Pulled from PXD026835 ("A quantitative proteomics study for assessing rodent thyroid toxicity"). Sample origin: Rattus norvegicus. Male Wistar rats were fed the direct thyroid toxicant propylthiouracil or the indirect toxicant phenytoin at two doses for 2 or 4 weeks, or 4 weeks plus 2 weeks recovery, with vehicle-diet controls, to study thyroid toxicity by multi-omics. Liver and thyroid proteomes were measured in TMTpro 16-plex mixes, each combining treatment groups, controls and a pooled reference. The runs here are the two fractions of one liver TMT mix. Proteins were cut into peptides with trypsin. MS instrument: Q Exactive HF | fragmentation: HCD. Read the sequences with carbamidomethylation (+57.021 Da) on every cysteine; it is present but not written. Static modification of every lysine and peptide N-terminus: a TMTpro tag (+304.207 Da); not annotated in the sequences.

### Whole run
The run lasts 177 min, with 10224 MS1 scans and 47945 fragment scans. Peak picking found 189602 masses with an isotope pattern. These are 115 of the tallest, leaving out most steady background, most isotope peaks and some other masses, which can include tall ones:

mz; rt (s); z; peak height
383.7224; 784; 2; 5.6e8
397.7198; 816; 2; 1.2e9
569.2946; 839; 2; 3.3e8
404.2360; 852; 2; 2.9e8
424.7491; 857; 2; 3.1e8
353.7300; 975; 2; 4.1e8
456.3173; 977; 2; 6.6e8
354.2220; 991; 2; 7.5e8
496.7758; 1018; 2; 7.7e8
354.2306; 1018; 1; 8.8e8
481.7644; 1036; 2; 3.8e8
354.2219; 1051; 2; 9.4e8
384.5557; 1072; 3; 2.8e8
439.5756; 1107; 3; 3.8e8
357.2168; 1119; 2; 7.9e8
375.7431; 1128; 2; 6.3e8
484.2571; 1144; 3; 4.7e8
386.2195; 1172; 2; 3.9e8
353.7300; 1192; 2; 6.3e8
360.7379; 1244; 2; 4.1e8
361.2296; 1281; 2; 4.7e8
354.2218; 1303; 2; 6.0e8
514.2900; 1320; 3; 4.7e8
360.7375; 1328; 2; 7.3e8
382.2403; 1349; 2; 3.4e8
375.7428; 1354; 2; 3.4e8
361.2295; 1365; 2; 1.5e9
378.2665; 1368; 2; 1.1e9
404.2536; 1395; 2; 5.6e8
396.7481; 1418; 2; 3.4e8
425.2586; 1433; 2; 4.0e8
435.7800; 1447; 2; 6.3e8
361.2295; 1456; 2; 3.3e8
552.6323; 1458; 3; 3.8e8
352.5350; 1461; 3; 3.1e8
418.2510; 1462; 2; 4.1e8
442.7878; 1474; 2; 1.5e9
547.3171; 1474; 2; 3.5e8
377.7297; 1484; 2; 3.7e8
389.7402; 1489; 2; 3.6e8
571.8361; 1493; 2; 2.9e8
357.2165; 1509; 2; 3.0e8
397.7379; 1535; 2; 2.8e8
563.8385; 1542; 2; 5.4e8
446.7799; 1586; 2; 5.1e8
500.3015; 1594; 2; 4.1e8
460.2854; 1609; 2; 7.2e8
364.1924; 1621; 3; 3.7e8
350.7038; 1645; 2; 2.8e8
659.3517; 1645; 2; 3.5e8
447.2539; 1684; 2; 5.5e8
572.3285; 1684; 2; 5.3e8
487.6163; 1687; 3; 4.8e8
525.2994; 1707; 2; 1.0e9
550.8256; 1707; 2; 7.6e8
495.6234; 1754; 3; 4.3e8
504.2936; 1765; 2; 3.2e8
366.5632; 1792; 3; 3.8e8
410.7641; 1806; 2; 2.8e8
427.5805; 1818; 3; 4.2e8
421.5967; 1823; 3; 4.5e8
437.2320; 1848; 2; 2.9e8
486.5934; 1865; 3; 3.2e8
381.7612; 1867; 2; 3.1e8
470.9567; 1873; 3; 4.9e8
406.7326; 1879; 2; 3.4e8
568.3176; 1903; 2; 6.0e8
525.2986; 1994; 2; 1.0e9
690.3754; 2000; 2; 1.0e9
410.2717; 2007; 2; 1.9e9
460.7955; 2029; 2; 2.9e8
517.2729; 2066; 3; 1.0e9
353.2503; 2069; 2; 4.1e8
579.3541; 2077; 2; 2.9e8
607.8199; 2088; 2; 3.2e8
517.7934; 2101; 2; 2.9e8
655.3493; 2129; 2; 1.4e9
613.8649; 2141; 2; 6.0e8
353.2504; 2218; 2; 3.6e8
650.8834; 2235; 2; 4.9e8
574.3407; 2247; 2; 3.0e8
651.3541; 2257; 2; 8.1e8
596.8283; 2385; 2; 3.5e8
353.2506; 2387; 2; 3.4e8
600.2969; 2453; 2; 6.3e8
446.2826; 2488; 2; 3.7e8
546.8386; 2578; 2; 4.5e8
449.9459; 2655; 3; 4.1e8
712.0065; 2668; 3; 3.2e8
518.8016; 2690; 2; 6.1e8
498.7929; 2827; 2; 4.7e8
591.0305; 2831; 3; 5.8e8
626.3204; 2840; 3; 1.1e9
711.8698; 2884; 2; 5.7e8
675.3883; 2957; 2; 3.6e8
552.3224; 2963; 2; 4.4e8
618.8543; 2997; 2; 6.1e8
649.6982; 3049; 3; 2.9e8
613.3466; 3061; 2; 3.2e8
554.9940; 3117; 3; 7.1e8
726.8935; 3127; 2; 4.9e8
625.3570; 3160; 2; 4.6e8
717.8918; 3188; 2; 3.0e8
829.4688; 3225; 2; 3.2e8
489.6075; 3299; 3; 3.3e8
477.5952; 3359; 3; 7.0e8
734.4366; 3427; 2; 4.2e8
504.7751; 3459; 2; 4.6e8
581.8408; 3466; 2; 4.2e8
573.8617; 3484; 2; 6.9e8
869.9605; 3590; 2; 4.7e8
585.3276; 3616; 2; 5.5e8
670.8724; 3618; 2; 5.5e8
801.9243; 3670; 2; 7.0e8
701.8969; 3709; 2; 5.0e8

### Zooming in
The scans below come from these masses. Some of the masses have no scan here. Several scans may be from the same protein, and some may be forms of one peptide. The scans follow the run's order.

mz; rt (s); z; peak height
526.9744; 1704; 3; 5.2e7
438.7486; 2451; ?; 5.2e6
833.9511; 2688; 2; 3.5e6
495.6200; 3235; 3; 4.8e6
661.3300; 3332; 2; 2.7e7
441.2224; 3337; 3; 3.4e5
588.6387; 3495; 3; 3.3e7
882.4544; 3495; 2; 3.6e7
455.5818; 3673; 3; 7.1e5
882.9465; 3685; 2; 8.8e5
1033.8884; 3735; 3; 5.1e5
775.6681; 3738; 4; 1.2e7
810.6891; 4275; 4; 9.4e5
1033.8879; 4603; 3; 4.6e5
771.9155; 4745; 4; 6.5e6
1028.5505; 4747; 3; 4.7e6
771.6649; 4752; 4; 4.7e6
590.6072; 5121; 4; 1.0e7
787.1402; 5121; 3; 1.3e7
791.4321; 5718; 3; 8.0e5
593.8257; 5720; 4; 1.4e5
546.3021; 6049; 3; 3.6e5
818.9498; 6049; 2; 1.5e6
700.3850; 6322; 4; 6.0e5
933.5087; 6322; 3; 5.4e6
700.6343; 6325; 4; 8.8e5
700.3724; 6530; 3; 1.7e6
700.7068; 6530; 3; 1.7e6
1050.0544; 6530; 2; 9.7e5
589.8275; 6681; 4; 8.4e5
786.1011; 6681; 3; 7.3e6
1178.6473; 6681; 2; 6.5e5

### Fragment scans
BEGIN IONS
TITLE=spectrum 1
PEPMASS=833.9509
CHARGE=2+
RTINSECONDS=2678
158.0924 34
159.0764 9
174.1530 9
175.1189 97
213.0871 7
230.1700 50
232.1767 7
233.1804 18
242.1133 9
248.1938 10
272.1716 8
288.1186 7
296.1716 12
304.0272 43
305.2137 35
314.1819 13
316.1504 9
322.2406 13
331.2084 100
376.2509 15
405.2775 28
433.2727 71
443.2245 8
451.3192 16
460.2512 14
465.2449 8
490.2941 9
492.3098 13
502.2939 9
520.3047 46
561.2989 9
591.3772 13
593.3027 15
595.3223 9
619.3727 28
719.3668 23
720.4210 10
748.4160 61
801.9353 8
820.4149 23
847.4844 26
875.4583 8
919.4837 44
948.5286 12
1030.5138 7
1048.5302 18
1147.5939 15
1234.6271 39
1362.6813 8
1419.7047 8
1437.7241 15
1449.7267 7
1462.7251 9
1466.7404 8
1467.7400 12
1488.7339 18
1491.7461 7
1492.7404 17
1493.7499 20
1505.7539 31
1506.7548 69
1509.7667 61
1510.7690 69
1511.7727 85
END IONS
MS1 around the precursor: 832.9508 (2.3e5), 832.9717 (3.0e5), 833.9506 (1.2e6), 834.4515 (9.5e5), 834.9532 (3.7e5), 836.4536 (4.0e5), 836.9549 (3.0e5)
Candidates, best first:
1) QSVEVTGTTEGVR (very high)
Protein: Long-chain-fatty-acid--CoA ligase 1 (Acsl1, P18163)
Interpreted peaks:
158.0924  y1-NH3
159.0764  int(TG)
175.1189  y1
288.1186  int(TEG)
305.2137  tag ion
314.1819  y3-NH3
316.1504  int(SVE)
331.2084  y3
405.2775  a1
433.2727  b1
443.2245  y4-NH3
460.2512  y4
492.3098  a2
502.2939  b2-H2O
520.3047  b2
561.2989  y5
591.3772  a3
619.3727  b3
719.3668  y7
720.4210  a4
748.4160  b4
820.4149  y8
847.4844  b5
919.4837  y9
948.5286  b6
1030.5138  y10-H2O
1048.5302  y10
1147.5939  y11
1234.6271  y12

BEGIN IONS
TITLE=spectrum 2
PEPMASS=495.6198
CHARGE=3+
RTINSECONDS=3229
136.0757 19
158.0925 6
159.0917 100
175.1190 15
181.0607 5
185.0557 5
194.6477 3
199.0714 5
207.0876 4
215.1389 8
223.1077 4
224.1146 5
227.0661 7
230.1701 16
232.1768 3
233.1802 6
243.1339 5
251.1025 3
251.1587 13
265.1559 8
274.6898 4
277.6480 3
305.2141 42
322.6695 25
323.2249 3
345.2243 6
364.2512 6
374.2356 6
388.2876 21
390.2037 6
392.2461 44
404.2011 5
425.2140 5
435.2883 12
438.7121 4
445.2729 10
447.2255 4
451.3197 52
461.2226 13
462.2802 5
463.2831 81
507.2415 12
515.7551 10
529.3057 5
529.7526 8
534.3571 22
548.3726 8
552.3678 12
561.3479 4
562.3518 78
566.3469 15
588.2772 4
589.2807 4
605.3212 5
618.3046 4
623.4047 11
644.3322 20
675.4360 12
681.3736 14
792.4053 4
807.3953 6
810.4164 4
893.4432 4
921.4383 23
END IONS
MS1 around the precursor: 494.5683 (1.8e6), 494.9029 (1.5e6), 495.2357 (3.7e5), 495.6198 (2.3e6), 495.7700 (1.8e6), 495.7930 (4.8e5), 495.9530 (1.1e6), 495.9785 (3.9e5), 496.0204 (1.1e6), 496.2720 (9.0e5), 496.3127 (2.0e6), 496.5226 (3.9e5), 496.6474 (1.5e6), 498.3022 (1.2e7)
Candidates, best first:
1) SAVLEDDK (very high)
Protein: Long-chain-fatty-acid--CoA ligase 1 (Acsl1, P18163)
Interpreted peaks:
305.2141  tag ion
364.2512  a1
392.2461  b1
435.2883  a2
445.2729  b2-H2O
451.3197  y1
463.2831  b2
534.3571  a3
562.3518  b3
566.3469  y2
675.4360  b4
681.3736  y3
792.4053  y4-H2O
810.4164  y4

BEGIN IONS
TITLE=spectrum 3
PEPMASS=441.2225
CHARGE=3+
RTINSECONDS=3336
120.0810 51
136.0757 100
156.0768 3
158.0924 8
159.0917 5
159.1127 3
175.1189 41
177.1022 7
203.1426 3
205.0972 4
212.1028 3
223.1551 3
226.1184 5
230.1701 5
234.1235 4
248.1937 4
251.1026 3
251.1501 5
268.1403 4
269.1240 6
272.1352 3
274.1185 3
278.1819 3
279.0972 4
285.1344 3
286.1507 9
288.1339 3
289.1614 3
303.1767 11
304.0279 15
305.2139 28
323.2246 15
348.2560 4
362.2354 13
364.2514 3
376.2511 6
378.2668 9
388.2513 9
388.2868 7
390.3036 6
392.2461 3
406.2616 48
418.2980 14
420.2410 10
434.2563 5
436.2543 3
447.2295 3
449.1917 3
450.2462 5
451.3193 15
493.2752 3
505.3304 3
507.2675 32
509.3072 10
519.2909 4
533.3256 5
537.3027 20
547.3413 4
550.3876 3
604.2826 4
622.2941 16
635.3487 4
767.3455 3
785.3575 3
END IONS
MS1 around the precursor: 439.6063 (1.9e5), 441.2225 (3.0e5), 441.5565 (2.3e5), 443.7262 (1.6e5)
Candidates, best first:
1) TMYDGFQR (very high)
Protein: Long-chain-fatty-acid--CoA ligase 1 (Acsl1, P18163)
Interpreted peaks:
120.0810  immonium F
136.0757  immonium Y
158.0924  y1-NH3
175.1189  y1
177.1022  int(GF-CO)
205.0972  int(GF)
251.1026  int(YD-CO)
279.0972  int(YD)
286.1507  y2-NH3
303.1767  y2
305.2139  tag ion
378.2668  a1
406.2616  b1
450.2462  y3
507.2675  y4
509.3072  a2
519.2909  b2-H2O
537.3027  b2
604.2826  y5-H2O
622.2941  y5
767.3455  y6-H2O
785.3575  y6

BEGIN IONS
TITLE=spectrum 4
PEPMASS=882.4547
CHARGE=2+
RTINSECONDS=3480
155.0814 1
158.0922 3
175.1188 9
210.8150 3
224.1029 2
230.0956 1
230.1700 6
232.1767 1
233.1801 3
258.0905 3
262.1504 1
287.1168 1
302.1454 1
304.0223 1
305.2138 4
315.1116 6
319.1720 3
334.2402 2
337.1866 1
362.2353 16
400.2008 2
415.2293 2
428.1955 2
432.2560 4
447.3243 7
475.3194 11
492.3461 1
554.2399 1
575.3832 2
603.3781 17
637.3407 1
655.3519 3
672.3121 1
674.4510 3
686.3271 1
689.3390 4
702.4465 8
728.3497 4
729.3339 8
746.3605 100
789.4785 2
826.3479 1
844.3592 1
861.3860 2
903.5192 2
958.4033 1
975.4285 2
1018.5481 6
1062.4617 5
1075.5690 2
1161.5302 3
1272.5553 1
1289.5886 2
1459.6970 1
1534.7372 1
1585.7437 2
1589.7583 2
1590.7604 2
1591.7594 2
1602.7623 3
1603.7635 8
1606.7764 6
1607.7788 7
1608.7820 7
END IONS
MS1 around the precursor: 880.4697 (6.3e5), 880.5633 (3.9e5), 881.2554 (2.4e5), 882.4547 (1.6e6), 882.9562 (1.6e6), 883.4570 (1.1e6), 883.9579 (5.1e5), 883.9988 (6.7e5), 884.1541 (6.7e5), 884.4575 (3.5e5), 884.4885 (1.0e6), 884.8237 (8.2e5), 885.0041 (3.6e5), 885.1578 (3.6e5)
Candidates, best first:
1) GIQVSNDGPCLGSR (very high)
Protein: Long-chain-fatty-acid--CoA ligase 1 (Acsl1, P18163)
Interpreted peaks:
155.0814  int(GP)
158.0922  y1-NH3
175.1188  y1
230.0956  int(PC-CO)
258.0905  int(PC)
262.1504  y2
302.1454  y3-NH3
305.2138  tag ion
315.1116  int(GPC)
319.1720  y3
334.2402  a1
362.2353  b1
415.2293  y4-NH3
428.1955  int(GPCL)
432.2560  y4
447.3243  a2
475.3194  b2
575.3832  a3
603.3781  b3
672.3121  y6-NH3
674.4510  a4
689.3390  y6
702.4465  b4
728.3497  y7-H2O
729.3339  y7-NH3
746.3605  y7
789.4785  b5
844.3592  y8-NH3
861.3860  y8
903.5192  b6
958.4033  y9-NH3
975.4285  y9
1018.5481  b7
1062.4617  y10
1075.5690  b8
1161.5302  y11
1272.5553  y12-NH3
1289.5886  y12

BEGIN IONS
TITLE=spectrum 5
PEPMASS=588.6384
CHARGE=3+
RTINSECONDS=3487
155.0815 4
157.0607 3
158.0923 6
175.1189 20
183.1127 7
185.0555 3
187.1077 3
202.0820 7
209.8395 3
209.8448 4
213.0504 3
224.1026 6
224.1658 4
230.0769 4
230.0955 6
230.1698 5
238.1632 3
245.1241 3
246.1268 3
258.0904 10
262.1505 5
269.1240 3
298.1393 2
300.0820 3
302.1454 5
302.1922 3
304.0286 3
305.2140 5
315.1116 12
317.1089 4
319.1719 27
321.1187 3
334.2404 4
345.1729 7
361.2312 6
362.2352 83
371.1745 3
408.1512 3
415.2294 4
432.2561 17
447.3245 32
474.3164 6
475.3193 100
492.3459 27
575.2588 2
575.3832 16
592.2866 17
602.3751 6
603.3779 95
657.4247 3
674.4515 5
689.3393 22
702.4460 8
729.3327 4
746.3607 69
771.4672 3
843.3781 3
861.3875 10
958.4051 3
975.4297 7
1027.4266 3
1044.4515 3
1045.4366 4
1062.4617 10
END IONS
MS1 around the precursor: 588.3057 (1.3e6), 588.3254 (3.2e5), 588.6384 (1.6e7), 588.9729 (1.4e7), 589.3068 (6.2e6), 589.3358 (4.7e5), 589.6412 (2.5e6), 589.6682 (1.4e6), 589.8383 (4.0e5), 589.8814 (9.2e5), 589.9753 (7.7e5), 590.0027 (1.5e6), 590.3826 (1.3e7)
Same neutral mass as scan 4, at another charge and at about the same time. The peaks in common include scan 4's y2, y3, y4, y6, y7, y8, y9 and y10.
Candidates, best first:
1) GIQVSNDGPCLGSR (very high)
Protein: Long-chain-fatty-acid--CoA ligase 1 (Acsl1, P18163)
Interpreted peaks:
155.0815  int(GP)
158.0923  y1-NH3
175.1189  y1
187.1077  int(VS)
202.0820  int(SN)
230.0769  int(ND)
230.0955  int(PC-CO)
245.1241  y2-NH3
258.0904  int(PC)
262.1505  y2
302.1454  y3-NH3
305.2140  tag ion
315.1116  int(GPC)
317.1089  int(SND)
319.1719  y3
334.2404  a1
345.1729  y6++
362.2352  b1
371.1745  int(PCL)
415.2294  y4-NH3
432.2561  y4
447.3245  a2
475.3193  b2
575.2588  y5-NH3
575.3832  a3
592.2866  y5
603.3779  b3
674.4515  a4
689.3393  y6
702.4460  b4
729.3327  y7-NH3
746.3607  y7
771.4672  b5-H2O
843.3781  y8-H2O
861.3875  y8
958.4051  y9-NH3
975.4297  y9
1044.4515  y10-H2O
1045.4366  y10-NH3
1062.4617  y10

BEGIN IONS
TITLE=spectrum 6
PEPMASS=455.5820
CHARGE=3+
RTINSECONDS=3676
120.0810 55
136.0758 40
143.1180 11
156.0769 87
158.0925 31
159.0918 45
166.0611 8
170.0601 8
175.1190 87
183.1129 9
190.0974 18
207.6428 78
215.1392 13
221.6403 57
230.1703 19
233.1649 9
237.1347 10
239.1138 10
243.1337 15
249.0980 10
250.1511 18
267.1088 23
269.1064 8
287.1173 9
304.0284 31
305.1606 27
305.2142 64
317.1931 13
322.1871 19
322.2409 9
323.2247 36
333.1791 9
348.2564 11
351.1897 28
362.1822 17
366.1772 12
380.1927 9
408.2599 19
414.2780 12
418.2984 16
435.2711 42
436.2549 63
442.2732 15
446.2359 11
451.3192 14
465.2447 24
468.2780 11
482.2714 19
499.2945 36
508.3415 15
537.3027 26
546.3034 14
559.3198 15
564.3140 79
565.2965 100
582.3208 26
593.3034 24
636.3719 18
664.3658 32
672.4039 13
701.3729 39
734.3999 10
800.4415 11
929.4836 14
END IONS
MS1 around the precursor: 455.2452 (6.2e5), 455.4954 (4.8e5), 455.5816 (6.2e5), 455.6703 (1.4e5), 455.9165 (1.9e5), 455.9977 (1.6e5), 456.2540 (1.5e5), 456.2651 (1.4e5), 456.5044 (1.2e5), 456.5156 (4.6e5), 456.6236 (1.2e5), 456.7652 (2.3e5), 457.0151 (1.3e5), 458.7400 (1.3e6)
Candidates, best first:
1) MEVHELFR (very high)
Protein: Long-chain-fatty-acid--CoA ligase 1 (Acsl1, P18163)
Interpreted peaks:
120.0810  immonium F
158.0925  y1-NH3
175.1190  y1
215.1392  int(EL-CO)
237.1347  int(VH)
239.1138  int(HE-CO)
243.1337  int(EL)
249.0980  int(HE-H2O)
267.1088  int(HE)
305.1606  y2-NH3
305.2142  tag ion
322.1871  y2
351.1897  y5++
362.1822  int(HEL-H2O)
366.1772  int(EVH)
380.1927  int(HEL)
408.2599  a1
435.2711  y3
436.2549  b1
465.2447  y7++
537.3027  a2
546.3034  y4-H2O
564.3140  y4
565.2965  b2
636.3719  a3
664.3658  b3
701.3729  y5
800.4415  y6
929.4836  y7

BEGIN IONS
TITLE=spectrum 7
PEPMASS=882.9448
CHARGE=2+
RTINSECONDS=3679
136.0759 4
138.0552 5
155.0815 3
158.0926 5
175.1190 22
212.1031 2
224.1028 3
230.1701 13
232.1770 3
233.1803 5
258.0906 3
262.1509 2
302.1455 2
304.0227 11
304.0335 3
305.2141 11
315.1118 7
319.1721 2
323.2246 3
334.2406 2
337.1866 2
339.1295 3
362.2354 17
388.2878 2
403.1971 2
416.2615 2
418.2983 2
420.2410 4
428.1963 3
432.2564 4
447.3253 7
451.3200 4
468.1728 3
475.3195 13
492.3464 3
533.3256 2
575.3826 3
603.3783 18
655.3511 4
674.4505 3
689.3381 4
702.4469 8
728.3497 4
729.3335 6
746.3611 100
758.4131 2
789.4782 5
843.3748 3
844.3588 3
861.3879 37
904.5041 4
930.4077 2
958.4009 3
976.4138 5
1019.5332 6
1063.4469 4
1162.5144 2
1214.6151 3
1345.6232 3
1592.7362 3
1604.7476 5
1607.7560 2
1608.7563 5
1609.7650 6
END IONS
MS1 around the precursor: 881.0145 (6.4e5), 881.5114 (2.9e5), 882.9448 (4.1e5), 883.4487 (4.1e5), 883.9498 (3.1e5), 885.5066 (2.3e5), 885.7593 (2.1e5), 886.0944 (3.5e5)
Relative to scan 4, this peptide measures about 0.98 Da heavier. Shared peaks include scan 4's b5, y1, y2, y3, y4, y6, y7 and y8. Moved by the same mass: scan 4's b6 to 904.5041, b7 to 1019.5332, y9 to 976.4138, y10 to 1063.4469, y11 to 1162.5144.
Candidates, best first:
1) GIQVSN[+0.9840]DGPCLGSR (very high)
Protein: Long-chain-fatty-acid--CoA ligase 1 (Acsl1, P18163)
Interpreted peaks:
155.0815  int(GP)
158.0926  y1-NH3
175.1190  y1
258.0906  int(PC)
262.1509  y2
302.1455  y3-NH3
305.2141  tag ion
315.1118  int(GPC)
319.1721  y3
334.2406  a1
362.2354  b1
428.1963  int(GPCL)
432.2564  y4
447.3253  a2
475.3195  b2
575.3826  a3
603.3783  b3
674.4505  a4
689.3381  y6
702.4469  b4
728.3497  y7-H2O
729.3335  y7-NH3
746.3611  y7
789.4782  b5
843.3748  y8-H2O
844.3588  y8-NH3
861.3879  y8
904.5041  b6
958.4009  y9-H2O
976.4138  y9
1019.5332  b7
1063.4469  y10
1162.5144  y11

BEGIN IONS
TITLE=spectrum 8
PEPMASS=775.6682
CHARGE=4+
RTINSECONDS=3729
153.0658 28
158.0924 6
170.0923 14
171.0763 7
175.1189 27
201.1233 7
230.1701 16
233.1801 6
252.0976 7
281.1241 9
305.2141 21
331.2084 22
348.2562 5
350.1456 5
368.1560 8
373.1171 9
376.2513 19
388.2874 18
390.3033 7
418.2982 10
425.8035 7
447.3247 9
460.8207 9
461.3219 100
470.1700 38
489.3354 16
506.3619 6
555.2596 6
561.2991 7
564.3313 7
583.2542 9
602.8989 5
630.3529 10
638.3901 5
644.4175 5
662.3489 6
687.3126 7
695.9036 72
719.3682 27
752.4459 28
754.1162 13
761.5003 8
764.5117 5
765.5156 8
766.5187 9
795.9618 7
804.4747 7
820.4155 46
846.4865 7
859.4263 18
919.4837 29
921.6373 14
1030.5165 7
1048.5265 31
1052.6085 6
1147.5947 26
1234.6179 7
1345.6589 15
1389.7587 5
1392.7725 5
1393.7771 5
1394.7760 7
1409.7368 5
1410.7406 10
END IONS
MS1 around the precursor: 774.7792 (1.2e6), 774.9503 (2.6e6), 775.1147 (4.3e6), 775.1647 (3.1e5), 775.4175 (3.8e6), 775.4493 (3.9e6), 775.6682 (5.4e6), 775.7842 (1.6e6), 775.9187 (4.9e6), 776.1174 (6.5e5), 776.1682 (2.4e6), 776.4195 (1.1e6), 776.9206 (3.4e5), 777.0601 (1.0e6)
Relative to scan 1, this peptide measures about 1432.76 Da heavier. Shared peaks include scan 1's y3, y5, y7, y8, y9, y10, y11 and y12.
Candidates, best first:
1) ALKPPCDLSM[+15.9949]QSVEVTGTTEGVR (high)
Protein: Long-chain-fatty-acid--CoA ligase 1 (Acsl1, P18163)
Interpreted peaks:
158.0924  y1-NH3
175.1189  y1
201.1233  int(LS)
305.2141  tag ion
331.2084  y3
348.2562  a1
373.1171  int(PCD)
376.2513  b1
461.3219  b3++
470.1700  int(PPCD)
489.3354  b2
561.2991  y5
583.2542  int(PPCDL)
638.3901  b6++
662.3489  y6
695.9036  b7++
719.3682  y7
752.4459  b8++
795.9618  b9++
820.4155  y8
919.4837  y9
921.6373  b3
1030.5165  y10-H2O
1048.5265  y10
1147.5947  y11
1234.6179  y12
1345.6589  y13-NH3

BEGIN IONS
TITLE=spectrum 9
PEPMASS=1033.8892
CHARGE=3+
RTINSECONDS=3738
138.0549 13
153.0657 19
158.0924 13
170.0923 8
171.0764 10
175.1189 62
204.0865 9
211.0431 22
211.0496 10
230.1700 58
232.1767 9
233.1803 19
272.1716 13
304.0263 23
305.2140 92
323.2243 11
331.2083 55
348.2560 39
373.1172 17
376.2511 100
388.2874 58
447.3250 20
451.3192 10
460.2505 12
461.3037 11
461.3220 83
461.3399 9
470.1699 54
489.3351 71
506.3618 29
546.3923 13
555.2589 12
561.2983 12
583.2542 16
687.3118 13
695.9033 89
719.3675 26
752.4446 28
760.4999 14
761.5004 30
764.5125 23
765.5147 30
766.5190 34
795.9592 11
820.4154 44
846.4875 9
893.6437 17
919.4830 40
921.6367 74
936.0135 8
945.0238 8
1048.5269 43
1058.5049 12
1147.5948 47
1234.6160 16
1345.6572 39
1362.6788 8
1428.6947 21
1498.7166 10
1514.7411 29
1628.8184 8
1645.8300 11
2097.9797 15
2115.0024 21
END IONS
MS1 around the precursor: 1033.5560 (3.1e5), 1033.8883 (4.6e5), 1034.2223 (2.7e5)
The same neutral mass as scan 8, in a different charge state and at about the same time. Recurring here: scan 8's y3, y5, y7, y8, y9, y10, y11 and y12.
Candidates, best first:
1) ALKPPCDLSM[+15.9949]QSVEVTGTTEGVR (high)
Protein: Long-chain-fatty-acid--CoA ligase 1 (Acsl1, P18163)
Interpreted peaks:
158.0924  y1-NH3
175.1189  y1
305.2140  tag ion
331.2083  y3
348.2560  a1
373.1172  int(PCD)
376.2511  b1
460.2505  y4
461.3220  b3++
461.3399  a2
470.1699  int(PPCD)
489.3351  b2
546.3923  int(LK)
561.2983  y5
583.2542  int(PPCDL)
695.9033  b7++
719.3675  y7
752.4446  b8++
795.9592  b9++
820.4154  y8
893.6437  a3
919.4830  y9
921.6367  b3
1048.5269  y10
1147.5948  y11
1234.6160  y12
1345.6572  y13-NH3
1362.6788  y13
1645.8300  y16-CH4SO
2115.0024  y20-CH4SO

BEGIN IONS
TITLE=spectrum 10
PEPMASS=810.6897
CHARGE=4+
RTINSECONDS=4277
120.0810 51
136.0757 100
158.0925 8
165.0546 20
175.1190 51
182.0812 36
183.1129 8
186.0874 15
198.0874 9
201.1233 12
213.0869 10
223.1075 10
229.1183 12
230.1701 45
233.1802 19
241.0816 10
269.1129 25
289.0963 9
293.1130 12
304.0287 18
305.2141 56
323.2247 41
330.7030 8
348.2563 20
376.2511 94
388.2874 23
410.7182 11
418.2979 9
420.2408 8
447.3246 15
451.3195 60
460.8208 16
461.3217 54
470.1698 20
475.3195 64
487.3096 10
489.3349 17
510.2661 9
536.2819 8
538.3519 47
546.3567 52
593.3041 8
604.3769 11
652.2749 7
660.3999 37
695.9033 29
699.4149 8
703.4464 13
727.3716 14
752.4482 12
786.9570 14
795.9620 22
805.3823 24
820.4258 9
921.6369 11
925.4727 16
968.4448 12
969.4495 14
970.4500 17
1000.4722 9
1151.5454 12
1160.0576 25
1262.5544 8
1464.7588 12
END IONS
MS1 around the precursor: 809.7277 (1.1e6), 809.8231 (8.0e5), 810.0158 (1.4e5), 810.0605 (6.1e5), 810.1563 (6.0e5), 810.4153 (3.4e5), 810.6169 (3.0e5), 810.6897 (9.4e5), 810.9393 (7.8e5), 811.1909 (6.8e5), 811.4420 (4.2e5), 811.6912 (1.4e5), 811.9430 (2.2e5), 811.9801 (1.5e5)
Against scan 9, the neutral mass is about 140.08 Da heavier. The peaks in common include that scan's b1, b2, b3, b3++, b7++, b8++, b9++ and y1.
Candidates, best first:
1) ALKPPCDLSMQSVEVTGTTEGVRR (high)
Protein: Long-chain-fatty-acid--CoA ligase 1 (Acsl1, P18163)
Interpreted peaks:
158.0925  y1-NH3
175.1190  y1
305.2141  tag ion
348.2563  a1
376.2511  b1
461.3217  b3++
470.1698  int(PPCD)
487.3096  y4
489.3349  b2
695.9033  b7++
752.4482  b8++
786.9570  b9-H2O++
795.9620  b9++
921.6369  b3
925.4727  y17++
1151.5454  y21-NH3++
1160.0576  y21++

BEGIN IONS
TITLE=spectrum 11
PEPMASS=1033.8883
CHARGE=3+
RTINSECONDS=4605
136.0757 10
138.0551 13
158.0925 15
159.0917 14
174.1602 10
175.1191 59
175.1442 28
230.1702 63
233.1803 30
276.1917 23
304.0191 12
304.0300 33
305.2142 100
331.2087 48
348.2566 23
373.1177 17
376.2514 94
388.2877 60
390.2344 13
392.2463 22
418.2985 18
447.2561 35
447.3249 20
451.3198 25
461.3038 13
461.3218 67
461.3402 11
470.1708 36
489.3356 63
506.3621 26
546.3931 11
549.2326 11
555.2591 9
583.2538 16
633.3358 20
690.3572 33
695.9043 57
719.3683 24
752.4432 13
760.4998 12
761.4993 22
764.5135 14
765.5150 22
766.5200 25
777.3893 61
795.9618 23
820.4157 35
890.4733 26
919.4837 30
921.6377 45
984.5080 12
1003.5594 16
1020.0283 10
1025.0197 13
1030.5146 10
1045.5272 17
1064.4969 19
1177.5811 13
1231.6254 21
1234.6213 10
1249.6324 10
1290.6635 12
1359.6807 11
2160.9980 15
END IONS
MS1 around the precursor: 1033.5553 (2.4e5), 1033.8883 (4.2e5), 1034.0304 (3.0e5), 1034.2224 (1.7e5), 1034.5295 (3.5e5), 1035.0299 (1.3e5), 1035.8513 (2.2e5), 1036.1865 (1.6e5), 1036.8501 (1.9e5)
Same neutral mass as scan 8, at another charge, but 15 min later. Shared peaks include scan 8's b8++, b9++, y1, y3, y7, y8, y9 and y12.
Candidates, best first:
1) ALKPPCDLSM[+15.9949]QSVEVTGTTEGVR (high)
Protein: Long-chain-fatty-acid--CoA ligase 1 (Acsl1, P18163)
Interpreted peaks:
158.0925  y1-NH3
175.1191  y1
305.2142  tag ion
331.2087  y3
348.2566  a1
373.1177  int(PCD)
376.2514  b1
461.3218  b3++
461.3402  a2
470.1708  int(PPCD)
489.3356  b2
583.2538  int(PPCDL)
695.9043  b7++
719.3683  y7
752.4432  b8++
795.9618  b9++
820.4157  y8
919.4837  y9
921.6377  b3
1030.5146  y10-H2O
1234.6213  y12
2160.9980  y20-H2O

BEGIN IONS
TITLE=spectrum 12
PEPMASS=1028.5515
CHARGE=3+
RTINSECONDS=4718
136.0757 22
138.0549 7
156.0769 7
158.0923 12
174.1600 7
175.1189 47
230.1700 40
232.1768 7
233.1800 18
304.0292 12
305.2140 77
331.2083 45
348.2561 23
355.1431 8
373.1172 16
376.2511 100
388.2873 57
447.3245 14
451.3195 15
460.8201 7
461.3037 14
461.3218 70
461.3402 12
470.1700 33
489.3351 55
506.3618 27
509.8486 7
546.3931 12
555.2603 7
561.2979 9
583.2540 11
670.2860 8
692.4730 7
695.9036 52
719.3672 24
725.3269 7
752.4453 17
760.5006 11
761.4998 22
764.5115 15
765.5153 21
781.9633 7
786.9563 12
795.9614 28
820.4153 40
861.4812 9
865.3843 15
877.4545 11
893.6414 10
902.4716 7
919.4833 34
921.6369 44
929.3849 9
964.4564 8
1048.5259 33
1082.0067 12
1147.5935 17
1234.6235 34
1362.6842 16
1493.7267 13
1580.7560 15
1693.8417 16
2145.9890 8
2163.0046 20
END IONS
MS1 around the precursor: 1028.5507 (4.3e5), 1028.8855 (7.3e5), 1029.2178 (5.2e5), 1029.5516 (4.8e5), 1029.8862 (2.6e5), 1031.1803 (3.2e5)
Against scan 11, this peptide measures about 16.01 Da lighter. The peaks in common include that scan's b8++, b9++, y1, y3, y7, y8, y9 and y12.
Candidates, best first:
1) ALKPPCDLSMQSVEVTGTTEGVR (very high)
Protein: Long-chain-fatty-acid--CoA ligase 1 (Acsl1, P18163)
Interpreted peaks:
158.0923  y1-NH3
175.1189  y1
305.2140  tag ion
331.2083  y3
348.2561  a1
355.1431  int(PPC)
373.1172  int(PCD)
376.2511  b1
461.3218  b3++
461.3402  a2
470.1700  int(PPCD)
489.3351  b2
509.8486  b4++
546.3931  int(LK)
561.2979  y5
583.2540  int(PPCDL)
670.2860  int(PPCDLS)
695.9036  b7++
719.3672  y7
752.4453  b8++
786.9563  b9-H2O++
795.9614  b9++
820.4153  y8
861.4812  b10++
893.6414  a3
919.4833  y9
921.6369  b3
1048.5259  y10
1082.0067  y20++
1147.5935  y11
1234.6235  y12
1362.6842  y13
1493.7267  y14
1580.7560  y15
1693.8417  y16
2145.9890  y20-NH3
2163.0046  y20

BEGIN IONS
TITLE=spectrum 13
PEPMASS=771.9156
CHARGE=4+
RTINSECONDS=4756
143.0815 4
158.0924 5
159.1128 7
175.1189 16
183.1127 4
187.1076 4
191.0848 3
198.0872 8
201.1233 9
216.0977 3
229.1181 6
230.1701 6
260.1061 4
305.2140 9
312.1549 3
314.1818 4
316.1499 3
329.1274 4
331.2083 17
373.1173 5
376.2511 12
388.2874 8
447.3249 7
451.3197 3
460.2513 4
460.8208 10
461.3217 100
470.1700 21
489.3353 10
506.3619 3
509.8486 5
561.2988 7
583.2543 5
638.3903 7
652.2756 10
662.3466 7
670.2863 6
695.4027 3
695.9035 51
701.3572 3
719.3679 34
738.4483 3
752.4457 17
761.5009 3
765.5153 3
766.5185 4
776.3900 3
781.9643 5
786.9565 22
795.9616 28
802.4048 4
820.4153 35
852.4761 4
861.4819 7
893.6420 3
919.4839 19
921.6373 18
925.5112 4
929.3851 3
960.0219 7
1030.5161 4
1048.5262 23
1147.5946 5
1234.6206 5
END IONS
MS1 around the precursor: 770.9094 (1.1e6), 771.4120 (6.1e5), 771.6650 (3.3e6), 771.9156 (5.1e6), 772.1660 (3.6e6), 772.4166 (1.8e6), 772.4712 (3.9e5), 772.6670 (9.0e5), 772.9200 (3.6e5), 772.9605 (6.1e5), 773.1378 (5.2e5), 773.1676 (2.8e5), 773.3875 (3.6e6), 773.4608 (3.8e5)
Candidates, best first:
1) ALKPPCDLSMQSVEVTGTTEGVR at M+1 (very high)
Protein: Long-chain-fatty-acid--CoA ligase 1 (Acsl1, P18163)
Interpreted peaks:
158.0924  y1-NH3
159.1128  int(SV-CO)
175.1189  y1
183.1127  int(LS-H2O)
187.1076  int(SV)
198.0872  int(QS-H2O)
201.1233  int(LS)
216.0977  int(QS)
229.1181  int(DL)
260.1061  int(MQ)
305.2140  tag ion
314.1818  y3-NH3
316.1499  int(DLS)
331.2083  y3
373.1173  int(PCD)
376.2511  b1
460.2513  y4
461.3217  b3++
470.1700  int(PPCD)
489.3353  b2
509.8486  b4++
561.2988  y5
583.2543  int(PPCDL)
638.3903  b6++
662.3466  y6
670.2863  int(PPCDLS)
695.9035  b7++
701.3572  y7-H2O
719.3679  y7
752.4457  b8++
786.9565  b9-H2O++
795.9616  b9++
802.4048  y8-H2O
820.4153  y8
852.4761  b10-H2O++
861.4819  b10++
893.6420  a3
919.4839  y9
921.6373  b3
925.5112  b11++
960.0219  b12-H2O++
1030.5161  y10-H2O
1048.5262  y10
1147.5946  y11
1234.6206  y12

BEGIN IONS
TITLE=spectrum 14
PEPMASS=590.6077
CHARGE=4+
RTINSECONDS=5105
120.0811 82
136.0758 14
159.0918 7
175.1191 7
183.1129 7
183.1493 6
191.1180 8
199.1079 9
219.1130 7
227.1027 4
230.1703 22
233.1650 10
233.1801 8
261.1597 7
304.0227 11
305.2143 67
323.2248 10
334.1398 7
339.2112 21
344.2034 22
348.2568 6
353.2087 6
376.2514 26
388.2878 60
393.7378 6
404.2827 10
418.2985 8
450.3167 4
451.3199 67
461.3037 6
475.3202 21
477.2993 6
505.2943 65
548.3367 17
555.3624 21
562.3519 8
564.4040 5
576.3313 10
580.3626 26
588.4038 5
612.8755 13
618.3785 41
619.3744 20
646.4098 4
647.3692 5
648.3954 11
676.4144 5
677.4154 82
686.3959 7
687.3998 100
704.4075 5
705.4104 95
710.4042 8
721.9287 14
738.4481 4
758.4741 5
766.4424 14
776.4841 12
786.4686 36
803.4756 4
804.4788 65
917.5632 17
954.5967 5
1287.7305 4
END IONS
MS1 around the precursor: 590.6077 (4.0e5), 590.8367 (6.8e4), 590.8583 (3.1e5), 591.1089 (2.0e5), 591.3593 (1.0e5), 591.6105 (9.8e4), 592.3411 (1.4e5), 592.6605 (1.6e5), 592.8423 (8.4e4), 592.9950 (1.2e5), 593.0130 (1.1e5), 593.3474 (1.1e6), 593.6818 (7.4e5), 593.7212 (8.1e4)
Candidates, best first:
1) AELSVIFADKPEK (very high)
Protein: Long-chain-fatty-acid--CoA ligase 1 (Acsl1, P18163)
Interpreted peaks:
120.0811  immonium F
191.1180  int(FA-CO)
199.1079  int(PE-CO)
219.1130  int(FA)
227.1027  int(PE)
233.1650  int(IF-CO)
261.1597  int(IF)
305.2143  tag ion
334.1398  int(FAD)
339.2112  y3++
348.2568  a1
376.2514  b1
451.3199  y1
477.2993  a2
505.2943  b2
548.3367  int(DK)
555.3624  y4++
562.3519  y2-H2O
580.3626  y2
612.8755  y5++
618.3785  b3
619.3744  int(ADK)
648.3954  y6++
677.4154  y3
687.3998  b4-H2O
705.4104  b4
721.9287  y7++
766.4424  int(FADK)
776.4841  a5
786.4686  b5-H2O
804.4788  b5
917.5632  b6

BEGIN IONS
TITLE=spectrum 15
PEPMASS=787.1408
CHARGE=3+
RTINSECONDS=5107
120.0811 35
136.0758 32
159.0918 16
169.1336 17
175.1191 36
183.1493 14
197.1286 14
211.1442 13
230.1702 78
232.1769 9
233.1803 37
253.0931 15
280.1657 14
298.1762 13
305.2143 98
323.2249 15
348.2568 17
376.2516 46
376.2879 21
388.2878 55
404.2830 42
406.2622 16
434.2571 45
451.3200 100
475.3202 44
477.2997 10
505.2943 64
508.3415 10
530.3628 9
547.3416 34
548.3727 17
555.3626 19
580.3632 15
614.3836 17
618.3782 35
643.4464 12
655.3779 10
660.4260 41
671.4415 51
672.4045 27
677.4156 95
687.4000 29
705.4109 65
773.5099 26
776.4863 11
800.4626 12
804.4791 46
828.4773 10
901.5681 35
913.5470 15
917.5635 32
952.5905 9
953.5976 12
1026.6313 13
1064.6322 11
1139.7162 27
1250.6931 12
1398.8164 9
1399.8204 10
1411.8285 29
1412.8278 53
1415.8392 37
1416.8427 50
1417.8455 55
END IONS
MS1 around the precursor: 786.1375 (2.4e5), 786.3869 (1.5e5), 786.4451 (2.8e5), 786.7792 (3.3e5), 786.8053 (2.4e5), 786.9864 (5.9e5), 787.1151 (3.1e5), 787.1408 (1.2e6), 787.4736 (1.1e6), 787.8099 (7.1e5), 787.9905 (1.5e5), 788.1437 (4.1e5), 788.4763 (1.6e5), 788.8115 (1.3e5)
The same neutral mass as scan 14, in a different charge state and at about the same time. The peaks in common include that scan's b3, b4, b5, b6, y1, y2, y3 and y4++.
Candidates, best first:
1) AELSVIFADKPEK (very high)
Protein: Long-chain-fatty-acid--CoA ligase 1 (Acsl1, P18163)
Interpreted peaks:
120.0811  immonium F
305.2143  tag ion
348.2568  a1
376.2516  b1
451.3200  y1
477.2997  a2
505.2943  b2
555.3626  y4++
580.3632  y2
618.3782  b3
677.4156  y3
687.4000  b4-H2O
705.4109  b4
776.4863  a5
804.4791  b5
917.5635  b6
1064.6322  b7
1250.6931  b9

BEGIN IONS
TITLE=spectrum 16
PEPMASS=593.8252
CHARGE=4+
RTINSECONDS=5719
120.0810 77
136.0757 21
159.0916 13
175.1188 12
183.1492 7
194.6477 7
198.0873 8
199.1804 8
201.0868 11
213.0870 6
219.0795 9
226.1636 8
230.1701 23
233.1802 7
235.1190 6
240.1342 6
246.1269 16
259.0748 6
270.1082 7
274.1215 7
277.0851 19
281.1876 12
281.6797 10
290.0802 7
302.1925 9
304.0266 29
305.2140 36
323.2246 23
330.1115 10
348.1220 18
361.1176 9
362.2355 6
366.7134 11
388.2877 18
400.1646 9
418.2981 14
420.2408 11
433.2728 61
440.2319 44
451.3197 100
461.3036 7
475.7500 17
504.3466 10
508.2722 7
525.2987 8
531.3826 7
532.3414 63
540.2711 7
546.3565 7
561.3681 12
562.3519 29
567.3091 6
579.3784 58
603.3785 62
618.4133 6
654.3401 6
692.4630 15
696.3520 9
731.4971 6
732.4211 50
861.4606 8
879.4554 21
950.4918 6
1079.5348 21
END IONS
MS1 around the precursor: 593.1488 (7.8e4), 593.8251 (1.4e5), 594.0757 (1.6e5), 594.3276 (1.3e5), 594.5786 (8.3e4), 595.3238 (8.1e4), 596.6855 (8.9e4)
Candidates, best first:
1) QVAEM[+15.9949]AECIGSALIQK (very high)
Protein: Long-chain-fatty-acid--CoA ligase 1 (Acsl1, P18163)
Interpreted peaks:
201.0868  int(AE)
219.0795  int(M[+15.9949]A)
226.1636  y1++
246.1269  int(CI-CO)
259.0748  int(EM[+15.9949]-H2O)
274.1215  int(CI)
277.0851  int(EM[+15.9949])
281.6797  y2-NH3++
290.0802  int(EC)
305.2140  tag ion
330.1115  int(AEM[+15.9949]-H2O)
348.1220  int(AEM[+15.9949])
361.1176  int(AEC)
433.2728  b1
451.3197  y1
504.3466  a2
532.3414  b2
561.3681  y2-H2O
562.3519  y2-NH3
579.3784  y2
603.3785  b3
692.4630  y3
732.4211  b4
879.4554  b5
950.4918  b6
1079.5348  b7

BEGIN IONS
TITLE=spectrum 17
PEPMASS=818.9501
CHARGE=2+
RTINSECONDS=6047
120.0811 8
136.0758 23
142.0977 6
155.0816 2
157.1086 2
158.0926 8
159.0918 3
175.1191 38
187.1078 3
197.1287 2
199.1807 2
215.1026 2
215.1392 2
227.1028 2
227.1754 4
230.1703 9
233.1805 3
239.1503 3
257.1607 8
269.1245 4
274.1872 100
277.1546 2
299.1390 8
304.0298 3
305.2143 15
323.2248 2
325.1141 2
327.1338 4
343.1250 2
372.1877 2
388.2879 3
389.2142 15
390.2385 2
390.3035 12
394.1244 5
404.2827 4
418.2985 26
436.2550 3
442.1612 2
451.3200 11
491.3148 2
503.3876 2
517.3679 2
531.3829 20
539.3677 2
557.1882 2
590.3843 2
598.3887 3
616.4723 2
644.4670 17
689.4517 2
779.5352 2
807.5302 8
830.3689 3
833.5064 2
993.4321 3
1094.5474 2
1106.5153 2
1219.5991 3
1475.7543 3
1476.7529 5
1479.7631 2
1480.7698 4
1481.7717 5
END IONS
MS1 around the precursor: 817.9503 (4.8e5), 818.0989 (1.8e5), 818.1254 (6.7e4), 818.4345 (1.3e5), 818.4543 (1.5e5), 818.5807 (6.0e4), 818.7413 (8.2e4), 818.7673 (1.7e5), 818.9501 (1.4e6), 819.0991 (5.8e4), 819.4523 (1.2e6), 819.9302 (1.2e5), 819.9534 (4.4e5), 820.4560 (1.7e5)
Candidates, best first:
1) LLLYYYDDVR (very high)
Protein: Long-chain-fatty-acid--CoA ligase 1 (Acsl1, P18163)
Interpreted peaks:
136.0758  immonium Y
157.1086  y1-H2O
158.0926  y1-NH3
175.1191  y1
187.1078  int(DV-CO)
199.1807  int(LL-CO)
215.1026  int(DV)
227.1754  int(LL)
257.1607  y2-NH3
274.1872  y2
277.1546  int(LY)
299.1390  int(YY-CO)
305.2143  tag ion
327.1338  int(YY)
372.1877  y3-NH3
389.2142  y3
390.2385  int(LLY)
390.3035  a1
394.1244  int(YDD)
418.2985  b1
442.1612  int(YYD)
503.3876  a2
531.3829  b2
557.1882  int(YYDD)
616.4723  a3
644.4670  b3
779.5352  a4
807.5302  b4
830.3689  y6
993.4321  y7
1106.5153  y8
1219.5991  y9

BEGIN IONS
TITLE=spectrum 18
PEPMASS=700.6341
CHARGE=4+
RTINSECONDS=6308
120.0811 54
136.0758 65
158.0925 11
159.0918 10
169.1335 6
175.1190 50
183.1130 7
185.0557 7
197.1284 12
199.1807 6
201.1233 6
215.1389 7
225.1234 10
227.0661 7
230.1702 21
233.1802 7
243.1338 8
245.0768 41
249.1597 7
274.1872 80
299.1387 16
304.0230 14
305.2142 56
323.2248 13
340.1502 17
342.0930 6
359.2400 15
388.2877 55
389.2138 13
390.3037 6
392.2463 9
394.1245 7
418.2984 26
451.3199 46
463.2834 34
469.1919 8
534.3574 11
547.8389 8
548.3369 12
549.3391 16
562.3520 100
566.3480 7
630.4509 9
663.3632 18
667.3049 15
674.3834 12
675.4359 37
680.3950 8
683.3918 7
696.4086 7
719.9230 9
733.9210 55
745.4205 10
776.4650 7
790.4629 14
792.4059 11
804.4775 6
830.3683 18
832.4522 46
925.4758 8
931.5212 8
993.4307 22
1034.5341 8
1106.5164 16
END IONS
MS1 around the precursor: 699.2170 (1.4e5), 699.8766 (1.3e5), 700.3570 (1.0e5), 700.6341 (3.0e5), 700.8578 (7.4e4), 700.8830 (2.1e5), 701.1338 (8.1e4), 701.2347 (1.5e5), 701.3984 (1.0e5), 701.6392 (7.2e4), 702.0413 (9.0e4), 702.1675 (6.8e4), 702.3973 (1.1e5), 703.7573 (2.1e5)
Candidates, best first:
1) SAVLEDDKLLLYYYDDVR at M+1 (very high)
Protein: Long-chain-fatty-acid--CoA ligase 1 (Acsl1, P18163)
Interpreted peaks:
136.0758  immonium Y
158.0925  y1-NH3
175.1190  y1
215.1389  int(LE-CO)
225.1234  int(LE-H2O)
227.0661  int(ED-H2O)
243.1338  int(LE)
245.0768  int(ED)
274.1872  y2
305.2142  tag ion
389.2138  y3
392.2463  b1
394.1245  int(YDD)
463.2834  b2
534.3574  a3
548.3369  int(DK)
549.3391  int(DK) M+1
562.3520  b3
663.3632  int(DDK)
667.3049  y5
675.4359  b4
733.9210  b8++
790.4629  b9++
792.4059  int(EDDK)
804.4775  b5
830.3683  y6
993.4307  y7
1034.5341  b7
1106.5164  y8

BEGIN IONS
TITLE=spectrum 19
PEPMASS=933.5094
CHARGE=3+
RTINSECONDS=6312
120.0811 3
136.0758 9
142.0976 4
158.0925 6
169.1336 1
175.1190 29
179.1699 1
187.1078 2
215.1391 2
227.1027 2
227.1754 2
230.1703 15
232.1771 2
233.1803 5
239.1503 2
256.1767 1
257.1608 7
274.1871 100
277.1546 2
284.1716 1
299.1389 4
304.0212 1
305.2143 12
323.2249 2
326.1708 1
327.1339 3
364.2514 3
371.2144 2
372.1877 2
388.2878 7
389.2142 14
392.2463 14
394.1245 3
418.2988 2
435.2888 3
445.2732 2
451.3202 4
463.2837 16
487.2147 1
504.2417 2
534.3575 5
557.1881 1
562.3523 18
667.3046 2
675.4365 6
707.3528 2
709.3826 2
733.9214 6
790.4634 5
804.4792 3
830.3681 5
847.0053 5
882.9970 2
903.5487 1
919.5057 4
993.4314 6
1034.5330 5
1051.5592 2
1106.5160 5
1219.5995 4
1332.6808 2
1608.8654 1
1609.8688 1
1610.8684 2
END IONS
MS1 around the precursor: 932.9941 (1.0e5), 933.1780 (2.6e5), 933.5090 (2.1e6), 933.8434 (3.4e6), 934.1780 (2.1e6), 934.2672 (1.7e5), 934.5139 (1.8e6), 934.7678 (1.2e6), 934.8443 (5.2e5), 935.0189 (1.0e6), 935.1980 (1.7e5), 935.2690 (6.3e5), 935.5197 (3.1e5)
Against scan 17, this peptide measures about 1161.62 Da heavier. Recurring here: that scan's y1, y2, y3, y6, y7, y8 and y9.
Candidates, best first:
1) SAVLEDDKLLLYYYDDVR (very high)
Protein: Long-chain-fatty-acid--CoA ligase 1 (Acsl1, P18163)
Interpreted peaks:
136.0758  immonium Y
158.0925  y1-NH3
175.1190  y1
227.1754  int(LL)
256.1767  y2-H2O
257.1608  y2-NH3
274.1871  y2
277.1546  int(LY)
299.1389  int(YY-CO)
305.2143  tag ion
327.1339  int(YY)
364.2514  a1
372.1877  y3-NH3
389.2142  y3
392.2463  b1
394.1245  int(YDD)
435.2888  a2
445.2732  b2-H2O
463.2837  b2
487.2147  y4-NH3
504.2417  y4
534.3575  a3
557.1881  int(YYDD)
562.3523  b3
667.3046  y5
675.4365  b4
733.9214  b8++
790.4634  b9++
804.4792  b5
830.3681  y6
847.0053  b10++
882.9970  y11++
903.5487  b11++
919.5057  b6
993.4314  y7
1034.5330  b7
1106.5160  y8
1219.5995  y9
1332.6808  y10

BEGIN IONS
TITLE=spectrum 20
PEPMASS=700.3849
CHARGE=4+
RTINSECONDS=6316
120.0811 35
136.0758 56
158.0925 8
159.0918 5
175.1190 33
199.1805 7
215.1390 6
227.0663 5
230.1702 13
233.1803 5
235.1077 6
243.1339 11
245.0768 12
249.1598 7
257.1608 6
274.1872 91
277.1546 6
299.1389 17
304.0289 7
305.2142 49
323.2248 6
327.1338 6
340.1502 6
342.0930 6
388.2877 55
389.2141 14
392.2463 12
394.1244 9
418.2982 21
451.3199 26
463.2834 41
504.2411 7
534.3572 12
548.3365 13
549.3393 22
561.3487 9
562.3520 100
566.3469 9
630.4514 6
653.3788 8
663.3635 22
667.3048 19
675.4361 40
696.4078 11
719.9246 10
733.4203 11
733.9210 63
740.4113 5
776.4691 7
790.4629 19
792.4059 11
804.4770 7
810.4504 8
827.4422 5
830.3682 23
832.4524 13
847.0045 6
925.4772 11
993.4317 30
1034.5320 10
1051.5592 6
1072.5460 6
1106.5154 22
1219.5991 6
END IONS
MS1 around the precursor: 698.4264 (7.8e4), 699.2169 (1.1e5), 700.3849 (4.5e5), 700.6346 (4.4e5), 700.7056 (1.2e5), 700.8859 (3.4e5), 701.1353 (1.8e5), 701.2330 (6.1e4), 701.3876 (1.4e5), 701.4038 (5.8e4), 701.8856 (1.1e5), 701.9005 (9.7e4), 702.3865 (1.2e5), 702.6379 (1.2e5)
Same neutral mass as scan 19, in a different charge state and at about the same time. Recurring here: that scan's y2, y3, y4, y5, y6, y7, y8 and y9.
Candidates, best first:
1) SAVLEDDKLLLYYYDDVR (very high)
Protein: Long-chain-fatty-acid--CoA ligase 1 (Acsl1, P18163)
Interpreted peaks:
136.0758  immonium Y
158.0925  y1-NH3
175.1190  y1
215.1390  int(LE-CO)
227.0663  int(ED-H2O)
243.1339  int(LE)
245.0768  int(ED)
249.1598  int(LY-CO)
257.1608  y2-NH3
274.1872  y2
277.1546  int(LY)
299.1389  int(YY-CO)
305.2142  tag ion
327.1338  int(YY)
389.2141  y3
392.2463  b1
394.1244  int(YDD)
463.2834  b2
504.2411  y4
534.3572  a3
548.3365  int(DK)
562.3520  b3
663.3635  int(DDK)
667.3048  y5
675.4361  b4
733.9210  b8++
790.4629  b9++
792.4059  int(EDDK)
804.4770  b5
830.3682  y6
847.0045  b10++
993.4317  y7
1034.5320  b7
1106.5154  y8
1219.5991  y9

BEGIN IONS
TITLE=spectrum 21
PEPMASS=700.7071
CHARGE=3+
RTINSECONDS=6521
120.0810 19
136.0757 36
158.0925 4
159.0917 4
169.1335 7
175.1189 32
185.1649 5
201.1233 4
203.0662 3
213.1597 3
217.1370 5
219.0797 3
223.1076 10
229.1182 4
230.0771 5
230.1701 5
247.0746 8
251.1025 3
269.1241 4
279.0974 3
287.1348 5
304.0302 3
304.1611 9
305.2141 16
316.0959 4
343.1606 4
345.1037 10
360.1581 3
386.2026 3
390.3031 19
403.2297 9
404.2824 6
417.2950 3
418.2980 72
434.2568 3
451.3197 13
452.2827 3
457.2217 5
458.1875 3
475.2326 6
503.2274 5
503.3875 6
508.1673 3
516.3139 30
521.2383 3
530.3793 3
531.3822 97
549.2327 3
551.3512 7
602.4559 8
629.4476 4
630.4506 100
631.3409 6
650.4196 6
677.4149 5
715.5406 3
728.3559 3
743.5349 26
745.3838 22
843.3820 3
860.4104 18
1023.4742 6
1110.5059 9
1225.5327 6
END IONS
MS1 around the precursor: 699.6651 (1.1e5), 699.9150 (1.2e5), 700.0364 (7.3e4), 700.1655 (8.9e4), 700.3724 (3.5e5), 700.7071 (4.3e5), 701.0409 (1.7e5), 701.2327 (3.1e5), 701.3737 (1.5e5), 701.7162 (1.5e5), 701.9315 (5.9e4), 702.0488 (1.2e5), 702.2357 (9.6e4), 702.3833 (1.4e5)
Candidates, best first:
1) IIVIMDSYDNDLVER at M+1 (very high)
Protein: Long-chain-fatty-acid--CoA ligase 1 (Acsl1, P18163)
Interpreted peaks:
136.0757  immonium Y
158.0925  y1-NH3
175.1189  y1
185.1649  int(IV-CO)
201.1233  int(DL-CO)
203.0662  int(DS)
213.1597  int(IV)
219.0797  int(MD-CO)
223.1076  int(SY-CO)
229.1182  int(DL)
230.0771  int(DN)
247.0746  int(MD)
251.1025  int(SY)
279.0974  int(YD)
287.1348  y2-NH3
304.1611  y2
305.2141  tag ion
343.1606  int(NDL)
345.1037  int(DND)
360.1581  int(IMD)
386.2026  y3-NH3
390.3031  a1
403.2297  y3
418.2980  b1
458.1875  int(DNDL)
503.3875  a2
508.1673  int(YDND)
516.3139  y4
531.3822  b2
602.4559  a3
630.4506  b3
631.3409  y5
715.5406  a4
728.3559  y6-NH3
743.5349  b4
745.3838  y6
843.3820  y7-NH3
860.4104  y7
1023.4742  y8
1110.5059  y9
1225.5327  y10

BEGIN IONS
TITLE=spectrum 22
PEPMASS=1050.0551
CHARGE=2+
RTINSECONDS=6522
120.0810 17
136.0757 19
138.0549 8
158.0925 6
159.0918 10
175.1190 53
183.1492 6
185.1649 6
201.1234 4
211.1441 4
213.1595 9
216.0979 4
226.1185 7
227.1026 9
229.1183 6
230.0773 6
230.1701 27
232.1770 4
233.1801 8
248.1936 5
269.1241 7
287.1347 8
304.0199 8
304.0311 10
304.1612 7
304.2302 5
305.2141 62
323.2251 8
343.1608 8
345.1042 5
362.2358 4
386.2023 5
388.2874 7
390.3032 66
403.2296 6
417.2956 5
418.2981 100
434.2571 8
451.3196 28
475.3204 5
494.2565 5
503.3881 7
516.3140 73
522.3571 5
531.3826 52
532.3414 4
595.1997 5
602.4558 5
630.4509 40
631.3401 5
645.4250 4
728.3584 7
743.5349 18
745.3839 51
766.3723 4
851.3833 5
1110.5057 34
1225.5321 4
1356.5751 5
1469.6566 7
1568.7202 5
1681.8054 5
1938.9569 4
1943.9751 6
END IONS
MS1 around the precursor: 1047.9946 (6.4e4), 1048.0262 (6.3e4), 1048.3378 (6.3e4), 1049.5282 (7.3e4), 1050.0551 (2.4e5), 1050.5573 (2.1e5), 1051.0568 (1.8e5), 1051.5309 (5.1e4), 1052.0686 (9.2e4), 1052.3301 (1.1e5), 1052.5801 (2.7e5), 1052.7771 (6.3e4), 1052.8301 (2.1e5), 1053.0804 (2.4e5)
Candidates, best first:
1) IIVIMDSYDNDLVER (very high)
Protein: Long-chain-fatty-acid--CoA ligase 1 (Acsl1, P18163)
Interpreted peaks:
136.0757  immonium Y
158.0925  y1-NH3
175.1190  y1
185.1649  int(IV-CO)
201.1234  int(DL-CO)
213.1595  int(IV)
229.1183  int(DL)
230.0773  int(DN)
287.1347  y2-NH3
304.1612  y2
305.2141  tag ion
343.1608  int(NDL)
345.1042  int(DND)
386.2023  y3-NH3
390.3032  a1
403.2296  y3
418.2981  b1
503.3881  a2
516.3140  y4
531.3826  b2
602.4558  a3
630.4509  b3
631.3401  y5
728.3584  y6-NH3
743.5349  b4
745.3839  y6
1110.5057  y9
1225.5321  y10
1356.5751  y11
1469.6566  y12
1568.7202  y13
1681.8054  y14

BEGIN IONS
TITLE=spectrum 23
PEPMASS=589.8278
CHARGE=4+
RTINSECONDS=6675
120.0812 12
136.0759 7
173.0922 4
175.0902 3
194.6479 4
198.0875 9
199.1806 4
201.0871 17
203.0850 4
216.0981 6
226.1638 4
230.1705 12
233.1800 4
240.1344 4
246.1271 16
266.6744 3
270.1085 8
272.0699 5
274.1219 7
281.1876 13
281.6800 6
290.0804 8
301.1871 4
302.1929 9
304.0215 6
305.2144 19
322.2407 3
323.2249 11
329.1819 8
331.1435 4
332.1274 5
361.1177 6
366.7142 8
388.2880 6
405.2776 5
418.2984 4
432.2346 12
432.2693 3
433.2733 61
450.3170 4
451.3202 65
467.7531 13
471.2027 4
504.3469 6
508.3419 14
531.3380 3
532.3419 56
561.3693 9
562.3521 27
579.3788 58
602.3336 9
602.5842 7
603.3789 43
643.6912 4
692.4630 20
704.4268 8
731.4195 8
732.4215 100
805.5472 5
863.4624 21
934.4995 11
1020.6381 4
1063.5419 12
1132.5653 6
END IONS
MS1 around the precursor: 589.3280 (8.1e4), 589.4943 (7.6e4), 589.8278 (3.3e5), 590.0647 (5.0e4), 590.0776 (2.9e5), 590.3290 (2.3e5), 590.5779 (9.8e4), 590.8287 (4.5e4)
Against scan 16, this peptide measures about 15.99 Da lighter. Recurring here: that scan's b1, b2, b3, b4, y1, y1++, y2 and y3. Shifted by that mass: that scan's b5 to 863.4624, b6 to 934.4995, b7 to 1063.5419.
Candidates, best first:
1) QVAEMAECIGSALIQK (very high)
Protein: Long-chain-fatty-acid--CoA ligase 1 (Acsl1, P18163)
Interpreted peaks:
173.0922  int(AE-CO)
175.0902  int(MA-CO)
198.0875  int(GSA-H2O)
201.0871  int(AE)
203.0850  int(MA)
216.0981  int(GSA)
226.1638  y1++
246.1271  int(CI-CO)
272.0699  int(EC-H2O)
274.1219  int(CI)
281.6800  y2-NH3++
290.0804  int(EC)
305.2144  tag ion
329.1819  int(IGSA)
331.1435  int(CIG)
332.1274  int(AEM)
361.1177  int(AEC)
405.2776  a1
433.2733  b1
451.3202  y1
504.3469  a2
532.3419  b2
561.3693  y2-H2O
562.3521  y2-NH3
579.3788  y2
603.3789  b3
692.4630  y3
704.4268  a4
732.4215  b4
805.5472  y4
863.4624  b5
934.4995  b6
1020.6381  y7
1063.5419  b7

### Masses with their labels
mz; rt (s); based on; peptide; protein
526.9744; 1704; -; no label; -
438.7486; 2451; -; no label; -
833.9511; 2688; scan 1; QSVEVTGTTEGVR; Acsl1
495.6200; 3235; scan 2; SAVLEDDK; Acsl1
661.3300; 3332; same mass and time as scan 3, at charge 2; TMYDGFQR; Acsl1
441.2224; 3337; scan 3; TMYDGFQR; Acsl1
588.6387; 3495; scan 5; GIQVSNDGPCLGSR; Acsl1
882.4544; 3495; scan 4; GIQVSNDGPCLGSR; Acsl1
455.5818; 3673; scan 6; MEVHELFR; Acsl1
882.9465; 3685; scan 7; GIQVSN[+0.9840]DGPCLGSR; Acsl1
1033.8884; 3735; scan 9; ALKPPCDLSM[+15.9949]QSVEVTGTTEGVR; Acsl1
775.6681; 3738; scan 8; ALKPPCDLSM[+15.9949]QSVEVTGTTEGVR; Acsl1
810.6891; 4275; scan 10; ALKPPCDLSMQSVEVTGTTEGVRR; Acsl1
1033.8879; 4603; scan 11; ALKPPCDLSM[+15.9949]QSVEVTGTTEGVR; Acsl1
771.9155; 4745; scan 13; ALKPPCDLSMQSVEVTGTTEGVR at M+1; Acsl1
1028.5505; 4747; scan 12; ALKPPCDLSMQSVEVTGTTEGVR; Acsl1
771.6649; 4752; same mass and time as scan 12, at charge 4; ALKPPCDLSMQSVEVTGTTEGVR; Acsl1
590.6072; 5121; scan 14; AELSVIFADKPEK; Acsl1
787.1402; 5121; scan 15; AELSVIFADKPEK; Acsl1
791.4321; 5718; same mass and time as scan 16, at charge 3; QVAEM[+15.9949]AECIGSALIQK; Acsl1
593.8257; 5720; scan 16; QVAEM[+15.9949]AECIGSALIQK; Acsl1
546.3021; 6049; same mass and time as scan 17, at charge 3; LLLYYYDDVR; Acsl1
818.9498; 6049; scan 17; LLLYYYDDVR; Acsl1
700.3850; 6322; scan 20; SAVLEDDKLLLYYYDDVR; Acsl1
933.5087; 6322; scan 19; SAVLEDDKLLLYYYDDVR; Acsl1
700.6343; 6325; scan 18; SAVLEDDKLLLYYYDDVR at M+1; Acsl1
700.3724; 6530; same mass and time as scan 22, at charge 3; IIVIMDSYDNDLVER; Acsl1
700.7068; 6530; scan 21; IIVIMDSYDNDLVER at M+1; Acsl1
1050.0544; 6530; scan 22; IIVIMDSYDNDLVER; Acsl1
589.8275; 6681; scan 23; QVAEMAECIGSALIQK; Acsl1
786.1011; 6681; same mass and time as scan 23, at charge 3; QVAEMAECIGSALIQK; Acsl1
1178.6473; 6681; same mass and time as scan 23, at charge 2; QVAEMAECIGSALIQK; Acsl1

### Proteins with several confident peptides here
- Scans 1, 2, 3, 4, 5, 6, 7, 8, 9, 10, 11, 12, 13, 14, 15, 16, 17, 18, 19, 20, 21, 22 and 23: 12 peptides of Long-chain-fatty-acid--CoA ligase 1 (Acsl1, P18163). These scans cover residues 1-8, 50-113, 126-141, 194-206 and 224-238 of its 699 residues.